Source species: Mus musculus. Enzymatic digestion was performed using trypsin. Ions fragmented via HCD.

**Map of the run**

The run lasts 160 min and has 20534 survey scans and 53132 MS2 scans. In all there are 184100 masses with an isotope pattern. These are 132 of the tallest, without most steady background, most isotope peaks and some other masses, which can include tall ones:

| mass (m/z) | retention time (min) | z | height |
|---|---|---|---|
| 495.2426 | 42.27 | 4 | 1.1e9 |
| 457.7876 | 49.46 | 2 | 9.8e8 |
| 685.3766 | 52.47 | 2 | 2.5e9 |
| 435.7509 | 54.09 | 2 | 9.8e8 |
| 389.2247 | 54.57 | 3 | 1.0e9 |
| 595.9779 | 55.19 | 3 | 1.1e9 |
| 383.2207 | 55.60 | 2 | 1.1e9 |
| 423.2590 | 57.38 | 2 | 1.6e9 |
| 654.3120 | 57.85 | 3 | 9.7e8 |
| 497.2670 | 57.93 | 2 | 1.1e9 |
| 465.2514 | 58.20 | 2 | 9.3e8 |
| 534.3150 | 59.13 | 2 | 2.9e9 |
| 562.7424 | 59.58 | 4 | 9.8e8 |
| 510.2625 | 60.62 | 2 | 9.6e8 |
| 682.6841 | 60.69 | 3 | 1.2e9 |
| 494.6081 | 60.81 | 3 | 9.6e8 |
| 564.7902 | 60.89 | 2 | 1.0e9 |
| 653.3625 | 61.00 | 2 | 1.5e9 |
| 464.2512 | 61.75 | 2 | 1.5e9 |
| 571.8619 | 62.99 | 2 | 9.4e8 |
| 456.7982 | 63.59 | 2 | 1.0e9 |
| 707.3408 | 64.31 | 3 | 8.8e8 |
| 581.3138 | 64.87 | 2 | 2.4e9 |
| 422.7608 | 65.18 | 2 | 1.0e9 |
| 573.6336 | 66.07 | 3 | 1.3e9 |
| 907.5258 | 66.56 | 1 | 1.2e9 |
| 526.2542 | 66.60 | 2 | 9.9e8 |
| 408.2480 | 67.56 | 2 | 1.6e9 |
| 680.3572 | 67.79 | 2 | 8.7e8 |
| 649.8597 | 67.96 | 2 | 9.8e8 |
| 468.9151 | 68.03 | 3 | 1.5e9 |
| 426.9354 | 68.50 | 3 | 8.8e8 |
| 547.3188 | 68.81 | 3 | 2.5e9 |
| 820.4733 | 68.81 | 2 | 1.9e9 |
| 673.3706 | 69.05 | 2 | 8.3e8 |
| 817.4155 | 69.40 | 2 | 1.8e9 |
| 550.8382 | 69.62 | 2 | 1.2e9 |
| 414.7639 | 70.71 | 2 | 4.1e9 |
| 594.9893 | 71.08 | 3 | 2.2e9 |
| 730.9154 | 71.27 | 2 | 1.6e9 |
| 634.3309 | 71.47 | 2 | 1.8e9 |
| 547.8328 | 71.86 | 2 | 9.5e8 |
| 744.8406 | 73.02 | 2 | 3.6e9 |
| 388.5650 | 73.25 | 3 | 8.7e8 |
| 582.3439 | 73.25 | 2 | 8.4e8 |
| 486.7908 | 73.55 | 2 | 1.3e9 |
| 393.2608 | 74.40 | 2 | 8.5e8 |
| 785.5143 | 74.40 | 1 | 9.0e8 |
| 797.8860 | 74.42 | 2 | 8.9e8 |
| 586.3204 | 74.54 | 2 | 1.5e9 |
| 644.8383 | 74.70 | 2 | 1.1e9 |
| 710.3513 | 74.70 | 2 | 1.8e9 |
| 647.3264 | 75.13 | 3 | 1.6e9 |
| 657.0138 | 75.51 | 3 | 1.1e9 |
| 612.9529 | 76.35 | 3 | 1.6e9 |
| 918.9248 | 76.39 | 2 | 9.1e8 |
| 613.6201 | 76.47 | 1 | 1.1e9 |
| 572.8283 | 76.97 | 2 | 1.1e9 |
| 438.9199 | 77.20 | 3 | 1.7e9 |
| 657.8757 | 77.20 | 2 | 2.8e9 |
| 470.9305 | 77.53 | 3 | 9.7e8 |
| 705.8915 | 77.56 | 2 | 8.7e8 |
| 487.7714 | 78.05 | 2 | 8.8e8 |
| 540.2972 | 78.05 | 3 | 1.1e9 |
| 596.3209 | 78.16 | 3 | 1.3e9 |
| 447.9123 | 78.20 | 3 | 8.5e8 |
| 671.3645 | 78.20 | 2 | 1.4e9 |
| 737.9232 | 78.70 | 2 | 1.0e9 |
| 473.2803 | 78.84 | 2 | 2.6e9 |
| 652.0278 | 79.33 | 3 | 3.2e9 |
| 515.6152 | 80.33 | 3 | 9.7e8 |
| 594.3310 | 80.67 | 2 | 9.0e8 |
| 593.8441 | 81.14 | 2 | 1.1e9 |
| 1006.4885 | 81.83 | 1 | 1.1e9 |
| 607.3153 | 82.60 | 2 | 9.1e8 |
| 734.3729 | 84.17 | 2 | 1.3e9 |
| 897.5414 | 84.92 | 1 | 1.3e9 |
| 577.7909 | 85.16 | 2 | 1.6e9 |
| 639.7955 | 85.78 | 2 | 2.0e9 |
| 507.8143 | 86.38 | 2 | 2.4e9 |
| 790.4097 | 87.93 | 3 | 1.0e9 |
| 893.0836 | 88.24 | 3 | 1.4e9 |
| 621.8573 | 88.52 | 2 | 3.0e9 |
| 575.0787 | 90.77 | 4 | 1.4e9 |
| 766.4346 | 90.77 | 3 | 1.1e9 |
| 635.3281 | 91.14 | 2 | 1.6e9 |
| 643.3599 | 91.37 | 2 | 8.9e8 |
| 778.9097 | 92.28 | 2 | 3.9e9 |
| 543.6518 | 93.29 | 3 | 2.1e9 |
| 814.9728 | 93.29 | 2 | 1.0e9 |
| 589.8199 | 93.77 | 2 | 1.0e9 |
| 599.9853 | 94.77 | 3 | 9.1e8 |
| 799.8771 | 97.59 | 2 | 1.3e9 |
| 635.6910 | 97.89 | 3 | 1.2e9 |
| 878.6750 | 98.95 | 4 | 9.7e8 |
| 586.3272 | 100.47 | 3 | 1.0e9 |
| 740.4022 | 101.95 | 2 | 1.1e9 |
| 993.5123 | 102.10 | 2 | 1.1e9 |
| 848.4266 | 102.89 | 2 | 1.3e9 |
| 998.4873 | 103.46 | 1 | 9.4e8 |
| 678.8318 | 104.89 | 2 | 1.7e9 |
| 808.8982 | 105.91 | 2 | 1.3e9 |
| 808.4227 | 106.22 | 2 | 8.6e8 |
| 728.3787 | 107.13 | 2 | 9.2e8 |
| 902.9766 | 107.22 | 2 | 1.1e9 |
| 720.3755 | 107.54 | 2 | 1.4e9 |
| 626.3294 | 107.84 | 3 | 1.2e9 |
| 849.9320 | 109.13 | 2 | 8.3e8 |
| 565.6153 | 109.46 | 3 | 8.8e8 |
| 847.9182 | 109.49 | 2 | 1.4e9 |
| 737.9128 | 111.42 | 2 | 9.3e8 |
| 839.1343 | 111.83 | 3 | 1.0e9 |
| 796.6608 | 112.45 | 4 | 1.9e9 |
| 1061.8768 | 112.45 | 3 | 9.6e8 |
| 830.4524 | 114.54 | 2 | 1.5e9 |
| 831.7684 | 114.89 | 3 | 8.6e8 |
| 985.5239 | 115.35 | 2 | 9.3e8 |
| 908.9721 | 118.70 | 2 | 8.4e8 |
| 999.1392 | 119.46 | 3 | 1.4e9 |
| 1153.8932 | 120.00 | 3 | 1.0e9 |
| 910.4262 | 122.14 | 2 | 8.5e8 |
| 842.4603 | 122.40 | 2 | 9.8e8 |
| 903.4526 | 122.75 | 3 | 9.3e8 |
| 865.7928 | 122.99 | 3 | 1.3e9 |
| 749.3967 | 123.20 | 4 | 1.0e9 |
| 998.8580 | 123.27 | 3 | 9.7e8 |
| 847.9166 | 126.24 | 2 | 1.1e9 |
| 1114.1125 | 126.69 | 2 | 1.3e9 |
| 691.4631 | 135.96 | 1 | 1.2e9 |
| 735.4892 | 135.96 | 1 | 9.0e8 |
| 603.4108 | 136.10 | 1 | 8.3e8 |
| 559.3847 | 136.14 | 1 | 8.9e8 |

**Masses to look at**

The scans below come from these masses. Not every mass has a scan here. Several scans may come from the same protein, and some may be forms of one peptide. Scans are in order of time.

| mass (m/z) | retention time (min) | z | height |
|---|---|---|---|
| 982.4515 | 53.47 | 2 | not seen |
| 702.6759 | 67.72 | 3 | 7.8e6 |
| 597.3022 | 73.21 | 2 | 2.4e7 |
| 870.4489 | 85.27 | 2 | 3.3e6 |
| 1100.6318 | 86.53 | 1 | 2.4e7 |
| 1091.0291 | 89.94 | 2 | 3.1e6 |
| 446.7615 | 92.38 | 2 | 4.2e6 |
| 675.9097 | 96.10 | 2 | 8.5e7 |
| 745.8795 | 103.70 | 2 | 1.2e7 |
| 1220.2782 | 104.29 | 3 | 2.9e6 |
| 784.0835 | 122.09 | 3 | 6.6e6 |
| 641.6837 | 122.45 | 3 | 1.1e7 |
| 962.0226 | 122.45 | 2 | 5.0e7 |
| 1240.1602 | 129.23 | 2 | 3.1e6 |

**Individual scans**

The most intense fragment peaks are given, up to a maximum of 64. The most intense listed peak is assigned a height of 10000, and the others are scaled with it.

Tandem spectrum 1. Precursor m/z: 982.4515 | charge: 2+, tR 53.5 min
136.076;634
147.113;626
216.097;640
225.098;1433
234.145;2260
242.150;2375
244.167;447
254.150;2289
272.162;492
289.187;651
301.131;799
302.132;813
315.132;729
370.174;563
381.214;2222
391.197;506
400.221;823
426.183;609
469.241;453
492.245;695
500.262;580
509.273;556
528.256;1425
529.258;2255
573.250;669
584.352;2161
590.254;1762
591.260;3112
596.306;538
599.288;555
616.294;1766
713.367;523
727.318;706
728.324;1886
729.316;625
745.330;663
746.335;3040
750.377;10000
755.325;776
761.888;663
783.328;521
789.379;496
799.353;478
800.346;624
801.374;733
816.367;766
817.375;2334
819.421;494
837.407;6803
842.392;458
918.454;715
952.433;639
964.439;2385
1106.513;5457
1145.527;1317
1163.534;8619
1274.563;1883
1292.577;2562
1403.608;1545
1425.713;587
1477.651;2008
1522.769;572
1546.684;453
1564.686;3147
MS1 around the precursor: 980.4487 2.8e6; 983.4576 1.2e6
Fragment annotation: 147.113 -> y1 | 234.145 -> y2 | 381.214 -> y3 | 509.273 -> y4 | 596.306 -> y5 | 750.377 -> y7 | 837.407 -> y8 | 952.433 -> y9 | 1106.513 -> y11 | 1163.534 -> y12 | 1292.577 -> y13 | 1477.651 -> y15 | 1564.686 -> y16 | 272.162 -> b3 | 400.221 -> b4 | 801.374 -> b8 | 492.245 -> y4-NH3 | 1145.527 -> y12-H2O | 1274.563 -> y13-H2O | 1403.608 -> y14-NH3 | 1546.684 -> y16-H2O | 254.150 -> b3-H2O | 469.241 -> b5-H2O | 244.167 -> a3 | 216.097 -> internal-QS | 242.150 -> internal-LQ | 315.132 -> internal-GQE | 370.174 -> internal-PGSQ
Peptide call: ASLQSGQEGPGDSPGSQFSK (0.99)

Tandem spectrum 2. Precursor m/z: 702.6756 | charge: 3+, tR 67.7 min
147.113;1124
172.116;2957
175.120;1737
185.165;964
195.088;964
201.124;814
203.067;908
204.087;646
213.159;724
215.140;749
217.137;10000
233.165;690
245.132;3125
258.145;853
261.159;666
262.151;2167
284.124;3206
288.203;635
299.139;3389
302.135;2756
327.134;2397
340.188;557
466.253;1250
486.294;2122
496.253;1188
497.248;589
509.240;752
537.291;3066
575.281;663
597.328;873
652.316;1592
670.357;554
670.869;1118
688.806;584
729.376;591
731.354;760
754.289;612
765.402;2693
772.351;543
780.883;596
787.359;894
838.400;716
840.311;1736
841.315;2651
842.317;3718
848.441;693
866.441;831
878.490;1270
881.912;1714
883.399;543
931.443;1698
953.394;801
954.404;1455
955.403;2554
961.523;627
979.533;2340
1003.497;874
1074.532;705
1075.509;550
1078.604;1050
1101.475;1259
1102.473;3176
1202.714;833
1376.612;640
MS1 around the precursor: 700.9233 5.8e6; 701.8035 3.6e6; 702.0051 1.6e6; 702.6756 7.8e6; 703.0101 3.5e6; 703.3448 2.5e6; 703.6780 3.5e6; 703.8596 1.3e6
Fragment annotation: 147.113 -> y1 | 486.294 -> y4 | 729.376 -> y6 | 866.441 -> y7 | 1003.497 -> y8 | 1074.532 -> y9 | 731.354 -> y12^2 | 780.883 -> y13^2 | 838.400 -> y14^2 | 881.912 -> y15^2 | 931.443 -> y16^2 | 245.132 -> b2 | 258.145 -> y2-H2O | 597.328 -> y5-NH3 | 217.137 -> a2 | 284.124 -> internal-VSD-H2O | 302.135 -> internal-VSD | 340.188 -> internal-PLE
Peptide call: MIVSDVMQQAHHDQPLEK (0.99)

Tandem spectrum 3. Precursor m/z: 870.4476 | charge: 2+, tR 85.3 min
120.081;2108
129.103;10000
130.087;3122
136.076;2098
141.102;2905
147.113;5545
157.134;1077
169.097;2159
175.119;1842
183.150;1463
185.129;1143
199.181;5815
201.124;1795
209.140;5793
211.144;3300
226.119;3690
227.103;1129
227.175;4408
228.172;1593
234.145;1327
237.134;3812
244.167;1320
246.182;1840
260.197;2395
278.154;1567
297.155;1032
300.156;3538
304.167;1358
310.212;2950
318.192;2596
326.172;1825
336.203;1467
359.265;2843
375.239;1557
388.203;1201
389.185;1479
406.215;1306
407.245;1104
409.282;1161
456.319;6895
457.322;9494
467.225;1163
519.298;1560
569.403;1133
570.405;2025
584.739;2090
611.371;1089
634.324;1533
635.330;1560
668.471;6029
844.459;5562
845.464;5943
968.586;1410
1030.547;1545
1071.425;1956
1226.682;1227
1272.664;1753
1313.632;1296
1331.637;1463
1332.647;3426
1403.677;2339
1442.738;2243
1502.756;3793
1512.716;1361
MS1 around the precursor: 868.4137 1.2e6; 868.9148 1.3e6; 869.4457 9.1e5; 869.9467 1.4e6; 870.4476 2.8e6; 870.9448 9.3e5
Fragment annotation: no assignments
Peptide call: no peptide assigned

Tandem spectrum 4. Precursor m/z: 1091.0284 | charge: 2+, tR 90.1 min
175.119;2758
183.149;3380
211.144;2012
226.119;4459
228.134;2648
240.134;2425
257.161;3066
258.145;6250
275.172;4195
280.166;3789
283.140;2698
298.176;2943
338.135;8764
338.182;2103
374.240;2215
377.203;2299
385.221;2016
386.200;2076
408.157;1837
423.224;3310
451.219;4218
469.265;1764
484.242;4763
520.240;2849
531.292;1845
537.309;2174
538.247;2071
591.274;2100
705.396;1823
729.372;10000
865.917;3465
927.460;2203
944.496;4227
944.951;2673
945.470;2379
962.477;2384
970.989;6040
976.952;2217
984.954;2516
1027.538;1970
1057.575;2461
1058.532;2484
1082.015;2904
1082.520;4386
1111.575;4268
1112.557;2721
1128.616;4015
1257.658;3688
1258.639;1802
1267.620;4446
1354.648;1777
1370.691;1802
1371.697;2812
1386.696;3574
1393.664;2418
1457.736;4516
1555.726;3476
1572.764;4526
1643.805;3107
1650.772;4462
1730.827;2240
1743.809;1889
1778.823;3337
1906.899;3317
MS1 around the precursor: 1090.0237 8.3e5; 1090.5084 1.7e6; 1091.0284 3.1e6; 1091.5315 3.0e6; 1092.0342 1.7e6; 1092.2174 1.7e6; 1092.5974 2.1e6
Fragment annotation: 275.172 -> y2 | 531.292 -> y4 | 944.496 -> y7 | 1057.575 -> y8 | 1128.616 -> y9 | 1257.658 -> y10 | 1386.696 -> y11 | 1457.736 -> y12 | 729.372 -> y12^2 | 1572.764 -> y13 | 1643.805 -> y14 | 1730.827 -> y15 | 865.917 -> y15^2 | 970.989 -> y17^2 | 338.135 -> b3 | 451.219 -> b4 | 538.247 -> b5 | 1393.664 -> b13 | 1650.772 -> b15 | 1778.823 -> b16 | 1906.899 -> b17 | 257.161 -> y2-H2O | 258.145 -> y2-NH3 | 385.221 -> y3-H2O | 386.200 -> y3-NH3 | 927.460 -> y7-NH3 | 1111.575 -> y9-NH3 | 1555.726 -> y13-NH3 | 962.477 -> y17-NH3^2 | 520.240 -> b5-H2O | 591.274 -> b6-H2O | 944.951 -> b17-H2O^2 | 423.224 -> a4 | 1082.015 -> precursor-H2O^2 | 1082.520 -> precursor-NH3^2 | 183.149 -> internal-PL-CO | 211.144 -> internal-PL | 280.166 -> internal-PLS-H2O | 298.176 -> internal-PLS | 484.242 -> internal-PLSAD
Peptide call: (pyro)-QEPLSADAEEALRQEQQQK (0.99)

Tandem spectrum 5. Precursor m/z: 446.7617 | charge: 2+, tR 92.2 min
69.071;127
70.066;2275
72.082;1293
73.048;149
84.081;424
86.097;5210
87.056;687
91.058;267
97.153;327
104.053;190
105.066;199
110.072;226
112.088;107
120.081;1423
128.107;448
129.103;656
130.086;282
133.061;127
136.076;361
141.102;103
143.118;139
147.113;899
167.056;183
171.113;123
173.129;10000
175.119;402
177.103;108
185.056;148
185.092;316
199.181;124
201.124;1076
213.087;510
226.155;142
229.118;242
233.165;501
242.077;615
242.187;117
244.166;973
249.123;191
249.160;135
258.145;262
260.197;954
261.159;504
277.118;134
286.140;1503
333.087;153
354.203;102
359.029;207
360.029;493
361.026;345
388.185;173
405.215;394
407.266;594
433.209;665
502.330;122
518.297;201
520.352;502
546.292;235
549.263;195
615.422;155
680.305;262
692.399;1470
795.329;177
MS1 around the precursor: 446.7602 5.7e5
Fragment annotation: 147.113 -> y1 | 260.197 -> y2 | 407.266 -> y3 | 520.352 -> y4 | 692.399 -> y6 | 201.124 -> b2 | 258.145 -> b3 | 129.103 -> y1-H2O | 130.086 -> y1-NH3 | 242.187 -> y2-H2O | 173.129 -> a2 | 143.118 -> internal-IG-CO | 171.113 -> internal-IG | 229.118 -> internal-DI | 233.165 -> internal-IF-CO | 261.159 -> internal-IF | 286.140 -> internal-IGD | 433.209 -> internal-GDIF | 84.081 -> Imm-K-NH3 | 86.097 -> Imm-L/I | 120.081 -> Imm-F
Peptide call: SIGDIFLK (0.99)

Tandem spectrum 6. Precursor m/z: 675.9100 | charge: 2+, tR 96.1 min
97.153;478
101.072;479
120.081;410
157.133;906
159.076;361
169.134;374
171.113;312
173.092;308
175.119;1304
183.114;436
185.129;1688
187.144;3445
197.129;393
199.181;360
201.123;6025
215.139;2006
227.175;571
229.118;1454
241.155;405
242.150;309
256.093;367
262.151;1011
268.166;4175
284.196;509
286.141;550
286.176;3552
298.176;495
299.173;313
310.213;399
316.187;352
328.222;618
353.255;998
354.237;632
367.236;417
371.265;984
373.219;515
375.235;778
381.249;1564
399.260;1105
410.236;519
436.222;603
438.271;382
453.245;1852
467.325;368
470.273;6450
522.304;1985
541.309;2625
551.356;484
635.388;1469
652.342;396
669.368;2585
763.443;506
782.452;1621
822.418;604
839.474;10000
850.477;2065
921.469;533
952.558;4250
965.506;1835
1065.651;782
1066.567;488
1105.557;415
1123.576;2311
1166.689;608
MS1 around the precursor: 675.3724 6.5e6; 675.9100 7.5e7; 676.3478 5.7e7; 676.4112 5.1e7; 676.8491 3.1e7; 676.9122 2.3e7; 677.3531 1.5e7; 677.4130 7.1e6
Fragment annotation: 175.119 -> y1 | 373.219 -> y3 | 470.273 -> y4 | 541.309 -> y5 | 669.368 -> y6 | 782.452 -> y7 | 839.474 -> y8 | 952.558 -> y9 | 1065.651 -> y10 | 1166.689 -> y11 | 185.129 -> b2 | 286.176 -> b3 | 399.260 -> b4 | 453.245 -> y4-NH3 | 652.342 -> y6-NH3 | 268.166 -> b3-H2O | 381.249 -> b4-H2O | 551.356 -> b6-H2O | 157.133 -> a2 | 371.265 -> a4 | 171.113 -> internal-LG | 173.092 -> internal-AT | 187.144 -> internal-TL-CO | 197.129 -> internal-TL-H2O | 199.181 -> internal-LL-CO | 215.139 -> internal-TL | 227.175 -> internal-LL | 242.150 -> internal-LQ | 284.196 -> internal-LLG | 299.173 -> internal-GLQ | 310.213 -> internal-TLL-H2O | 328.222 -> internal-TLL | 410.236 -> internal-LQAP | 101.072 -> Imm-Q
Peptide call: LATLLGLQAPPTR (0.99)
Probably co-isolated: DLGTDSQIFISR, charge 2, m/z 676.35; its peaks: 229.118 -> b2 | 262.151 -> y2 | 286.141 -> b3 | 375.235 -> y3 | 522.304 -> y4 | 635.388 -> y5 | 763.443 -> y6 | 850.477 -> y7 | 965.506 -> y8 | 1123.576 -> y10

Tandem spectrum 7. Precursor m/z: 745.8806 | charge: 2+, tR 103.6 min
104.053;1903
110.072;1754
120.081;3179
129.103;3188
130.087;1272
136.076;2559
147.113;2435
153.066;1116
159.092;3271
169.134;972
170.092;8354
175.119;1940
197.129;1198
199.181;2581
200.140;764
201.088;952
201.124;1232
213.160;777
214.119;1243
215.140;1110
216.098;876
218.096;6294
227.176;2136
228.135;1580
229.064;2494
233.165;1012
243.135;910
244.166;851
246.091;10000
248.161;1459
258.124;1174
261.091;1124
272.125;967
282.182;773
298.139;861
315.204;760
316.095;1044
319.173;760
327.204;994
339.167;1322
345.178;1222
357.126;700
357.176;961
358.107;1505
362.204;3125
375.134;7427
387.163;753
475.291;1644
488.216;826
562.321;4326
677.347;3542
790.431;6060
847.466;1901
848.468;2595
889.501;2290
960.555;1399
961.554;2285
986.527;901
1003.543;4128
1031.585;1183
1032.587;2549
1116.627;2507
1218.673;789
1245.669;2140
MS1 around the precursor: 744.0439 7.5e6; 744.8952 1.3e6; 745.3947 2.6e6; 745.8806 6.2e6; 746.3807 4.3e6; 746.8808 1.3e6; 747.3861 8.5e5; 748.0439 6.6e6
Fragment annotation: 147.113 -> y1 | 248.161 -> y2 | 362.204 -> y3 | 475.291 -> y4 | 562.321 -> y5 | 677.347 -> y6 | 790.431 -> y7 | 889.501 -> y8 | 1003.543 -> y9 | 1116.627 -> y10 | 1245.669 -> y11 | 246.091 -> b2 | 375.134 -> b3 | 488.216 -> b4 | 129.103 -> y1-H2O | 130.087 -> y1-NH3 | 345.178 -> y3-NH3 | 229.064 -> b2-NH3 | 357.126 -> b3-H2O | 358.107 -> b3-NH3 | 218.096 -> a2 | 200.140 -> internal-LN-CO | 201.124 -> internal-SL | 213.160 -> internal-VL | 214.119 -> internal-NV | 215.140 -> internal-EL-CO | 216.098 -> internal-NT | 228.135 -> internal-LN | 243.135 -> internal-EL | 261.091 -> internal-ME | 327.204 -> internal-LNV | 339.167 -> internal-ELN-H2O | 357.176 -> internal-ELN | 104.053 -> Imm-M
Peptide call: NMELNVLDSLNTK (0.99)

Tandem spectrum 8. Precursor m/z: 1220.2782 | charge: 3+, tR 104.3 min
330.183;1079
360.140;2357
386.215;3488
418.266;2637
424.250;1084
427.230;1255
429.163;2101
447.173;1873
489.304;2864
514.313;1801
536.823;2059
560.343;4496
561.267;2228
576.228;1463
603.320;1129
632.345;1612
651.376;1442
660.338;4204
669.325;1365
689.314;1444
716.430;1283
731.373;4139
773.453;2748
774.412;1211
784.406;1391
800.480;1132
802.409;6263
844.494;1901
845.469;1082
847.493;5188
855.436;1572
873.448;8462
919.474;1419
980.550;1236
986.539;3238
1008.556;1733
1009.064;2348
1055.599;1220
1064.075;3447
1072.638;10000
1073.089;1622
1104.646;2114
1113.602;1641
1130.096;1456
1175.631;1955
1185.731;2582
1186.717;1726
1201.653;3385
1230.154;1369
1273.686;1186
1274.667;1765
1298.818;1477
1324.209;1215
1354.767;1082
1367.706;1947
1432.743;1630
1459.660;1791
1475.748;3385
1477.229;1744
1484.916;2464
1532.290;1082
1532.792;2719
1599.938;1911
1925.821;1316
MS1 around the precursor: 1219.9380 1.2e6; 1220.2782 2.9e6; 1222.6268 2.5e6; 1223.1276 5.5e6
Fragment annotation: 386.215 -> y3 | 514.313 -> y4 | 651.376 -> y5 | 847.493 -> y7 | 424.250 -> y7^2 | 1072.638 -> y9 | 536.823 -> y9^2 | 1185.731 -> y10 | 1298.818 -> y11 | 1484.916 -> y13 | 1599.938 -> y14 | 800.480 -> y14^2 | 1008.556 -> y18^2 | 1130.096 -> y20^2 | 1230.154 -> y22^2 | 1273.686 -> y23^2 | 1324.209 -> y24^2 | 1367.706 -> y25^2 | 1475.748 -> y27^2 | 1532.290 -> y28^2 | 360.140 -> b3 | 447.173 -> b4 | 1055.599 -> y9-NH3 | 1064.075 -> y19-NH3^2 | 429.163 -> b4-H2O | 576.228 -> b5-H2O | 689.314 -> b6-H2O | 1925.821 -> b18-NH3 | 1009.064 -> y18^2 13C | 1532.792 -> y28^2 13C
Peptide call: TEESFLSESTSSLDQGPFDDSVLLPKPVHKPNR isolated at M+2 (0.99)

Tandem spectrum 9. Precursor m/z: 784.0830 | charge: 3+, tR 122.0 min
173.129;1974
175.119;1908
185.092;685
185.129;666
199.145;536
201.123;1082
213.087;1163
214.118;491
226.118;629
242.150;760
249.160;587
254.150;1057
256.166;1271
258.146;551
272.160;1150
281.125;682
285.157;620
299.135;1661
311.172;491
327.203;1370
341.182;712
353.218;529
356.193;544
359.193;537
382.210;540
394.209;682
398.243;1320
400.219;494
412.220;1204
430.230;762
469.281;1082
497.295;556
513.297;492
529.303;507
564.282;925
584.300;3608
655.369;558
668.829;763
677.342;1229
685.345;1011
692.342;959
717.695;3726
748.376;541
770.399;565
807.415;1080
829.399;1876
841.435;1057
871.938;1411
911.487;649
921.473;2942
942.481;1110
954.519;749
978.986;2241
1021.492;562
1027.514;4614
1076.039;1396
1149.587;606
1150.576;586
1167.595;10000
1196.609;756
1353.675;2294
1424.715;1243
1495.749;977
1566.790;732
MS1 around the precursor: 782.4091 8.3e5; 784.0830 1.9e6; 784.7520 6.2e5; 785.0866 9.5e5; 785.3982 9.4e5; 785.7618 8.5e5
Fragment annotation: 564.282 -> y5 | 692.342 -> y6 | 829.399 -> y7 | 942.481 -> y8 | 1167.595 -> y10 | 584.300 -> y10^2 | 1353.675 -> y11 | 677.342 -> y11^2 | 1424.715 -> y12 | 1495.749 -> y13 | 748.376 -> y13^2 | 1566.790 -> y14 | 272.160 -> b3 | 359.193 -> b4 | 430.230 -> b5 | 529.303 -> b6 | 1149.587 -> y10-H2O | 1150.576 -> y10-NH3 | 668.829 -> y11-NH3^2 | 254.150 -> b3-H2O | 341.182 -> b4-H2O | 412.220 -> b5-H2O | 173.129 -> internal-LS-CO | 185.129 -> internal-AL | 201.123 -> internal-LS | 214.118 -> internal-AAA | 226.118 -> internal-PQ | 242.150 -> internal-QL | 256.166 -> internal-AAL | 258.146 -> internal-SAV | 327.203 -> internal-AALA
Peptide call: SALSAVAALAAAWPQLHQGC(cam)SLK (0.99)

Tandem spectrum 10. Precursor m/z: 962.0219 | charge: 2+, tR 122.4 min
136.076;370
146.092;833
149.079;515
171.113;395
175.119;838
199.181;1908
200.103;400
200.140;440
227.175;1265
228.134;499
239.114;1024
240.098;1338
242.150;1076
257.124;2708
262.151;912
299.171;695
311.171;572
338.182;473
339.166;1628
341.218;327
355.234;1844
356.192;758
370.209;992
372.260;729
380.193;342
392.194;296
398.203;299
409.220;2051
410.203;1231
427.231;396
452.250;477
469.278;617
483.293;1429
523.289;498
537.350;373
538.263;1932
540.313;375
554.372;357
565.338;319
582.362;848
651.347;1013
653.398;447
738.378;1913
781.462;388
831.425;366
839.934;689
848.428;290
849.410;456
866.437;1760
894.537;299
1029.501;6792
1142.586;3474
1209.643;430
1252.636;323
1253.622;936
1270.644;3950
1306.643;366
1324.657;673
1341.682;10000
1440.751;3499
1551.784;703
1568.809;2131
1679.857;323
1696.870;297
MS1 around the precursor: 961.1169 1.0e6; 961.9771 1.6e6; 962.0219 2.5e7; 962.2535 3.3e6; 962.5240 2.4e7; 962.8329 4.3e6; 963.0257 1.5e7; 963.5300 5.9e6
Fragment annotation: 175.119 -> y1 | 262.151 -> y2 | 409.220 -> y3 | 538.263 -> y4 | 651.347 -> y5 | 738.378 -> y6 | 866.437 -> y7 | 1029.501 -> y8 | 1142.586 -> y9 | 1270.644 -> y10 | 1341.682 -> y11 | 1440.751 -> y12 | 1568.809 -> y13 | 1696.870 -> y14 | 227.175 -> b2 | 355.234 -> b3 | 483.293 -> b4 | 582.362 -> b5 | 653.398 -> b6 | 781.462 -> b7 | 894.537 -> b8 | 392.194 -> y3-NH3 | 848.428 -> y7-H2O | 849.410 -> y7-NH3 | 1252.636 -> y10-H2O | 1253.622 -> y10-NH3 | 1324.657 -> y11-NH3 | 1551.784 -> y13-NH3 | 839.934 -> y14-H2O^2 | 565.338 -> b5-NH3 | 199.181 -> a2 | 171.113 -> internal-VA | 200.103 -> internal-AQ | 200.140 -> internal-QV-CO | 228.134 -> internal-QV | 242.150 -> internal-LQ | 257.124 -> internal-QQ | 299.171 -> internal-QVA | 356.192 -> internal-QQV | 370.209 -> internal-LQQ | 427.231 -> internal-QQVA | 469.278 -> internal-LQQV | 136.076 -> Imm-Y
Peptide call: LLQQVAQIYQSIEFSR (0.99)

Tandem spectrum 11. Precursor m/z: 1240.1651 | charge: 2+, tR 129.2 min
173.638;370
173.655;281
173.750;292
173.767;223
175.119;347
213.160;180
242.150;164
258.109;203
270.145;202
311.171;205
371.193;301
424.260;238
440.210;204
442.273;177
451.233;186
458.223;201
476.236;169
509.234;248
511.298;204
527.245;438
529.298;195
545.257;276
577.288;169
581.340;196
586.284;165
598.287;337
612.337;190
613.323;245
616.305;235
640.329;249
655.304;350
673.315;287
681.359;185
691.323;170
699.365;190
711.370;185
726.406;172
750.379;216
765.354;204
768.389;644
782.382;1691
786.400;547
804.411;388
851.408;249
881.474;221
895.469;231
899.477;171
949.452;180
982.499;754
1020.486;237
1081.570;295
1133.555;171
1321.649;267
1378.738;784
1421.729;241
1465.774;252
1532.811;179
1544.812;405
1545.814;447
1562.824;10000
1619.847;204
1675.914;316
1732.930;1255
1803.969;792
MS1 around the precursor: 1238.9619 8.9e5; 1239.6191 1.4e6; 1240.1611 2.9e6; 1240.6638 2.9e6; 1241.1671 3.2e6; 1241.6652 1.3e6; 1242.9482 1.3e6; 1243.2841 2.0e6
Fragment annotation: 175.119 -> y1 | 451.233 -> y3 | 782.382 -> y6 | 895.469 -> y7 | 982.499 -> y8 | 1081.570 -> y9 | 1378.738 -> y12 | 1465.774 -> y13 | 1562.824 -> y14 | 1675.914 -> y15 | 1732.930 -> y16 | 1803.969 -> y17 | 476.236 -> b5 | 804.411 -> b9 | 765.354 -> y6-NH3 | 681.359 -> y12-NH3^2 | 1544.812 -> y14-H2O | 270.145 -> b3-H2O | 371.193 -> b4-H2O | 458.223 -> b5-H2O | 545.257 -> b6-H2O | 786.400 -> b9-H2O | 899.477 -> b10-H2O | 213.160 -> internal-LV | 242.150 -> internal-LAG | 1545.814 -> y14-H2O 13C
Peptide call: LSSTSSLAGIPSPSLVSLPSFFER (0.99)

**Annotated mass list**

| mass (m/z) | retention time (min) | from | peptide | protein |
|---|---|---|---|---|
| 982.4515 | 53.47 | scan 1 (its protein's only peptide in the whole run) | ASLQSGQEGPGDSPGSQFSK | Foxo1 (rests on one peptide) |
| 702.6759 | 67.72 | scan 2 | MIVSDVMQQAHHDQPLEK | Akap10 |
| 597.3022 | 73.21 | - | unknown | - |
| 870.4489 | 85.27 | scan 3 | unknown | - |
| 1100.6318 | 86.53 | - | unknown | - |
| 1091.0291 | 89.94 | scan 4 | (pyro)-QEPLSADAEEALRQEQQQK | Baz1a |
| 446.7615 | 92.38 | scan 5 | SIGDIFLK | Ect2 |
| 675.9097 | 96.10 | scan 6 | LATLLGLQAPPTR | Eif3a |
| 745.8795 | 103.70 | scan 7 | NMELNVLDSLNTK | Ap3d1 |
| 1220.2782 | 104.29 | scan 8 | TEESFLSESTSSLDQGPFDDSVLLPKPVHKPNR isolated at M+2 | Baz1a |
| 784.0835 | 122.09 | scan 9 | SALSAVAALAAAWPQLHQGC(cam)SLK | Baz1a |
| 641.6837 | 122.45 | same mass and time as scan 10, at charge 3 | LLQQVAQIYQSIEFSR | Eif3a |
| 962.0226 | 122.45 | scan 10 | LLQQVAQIYQSIEFSR | Eif3a |
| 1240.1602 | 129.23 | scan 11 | LSSTSSLAGIPSPSLVSLPSFFER | Ect2 |

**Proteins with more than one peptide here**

- Scans 4, 8 and 9: 3 peptides of Bromodomain adjacent to zinc finger domain protein 1A (Baz1a, O88379). These scans cover residues 519-541, 769-787 and 861-893 of its 1555 residues.
- Scans 5 and 11: 2 peptides of Protein ECT2 (Ect2, Q07139). These scans cover residues 531-538 and 877-900 of its 913 residues.
- Scans 6 and 10: 2 peptides of Eukaryotic translation initiation factor 3 subunit A (Eif3a, P23116). These scans cover residues 355-367 and 439-454 of its 1344 residues.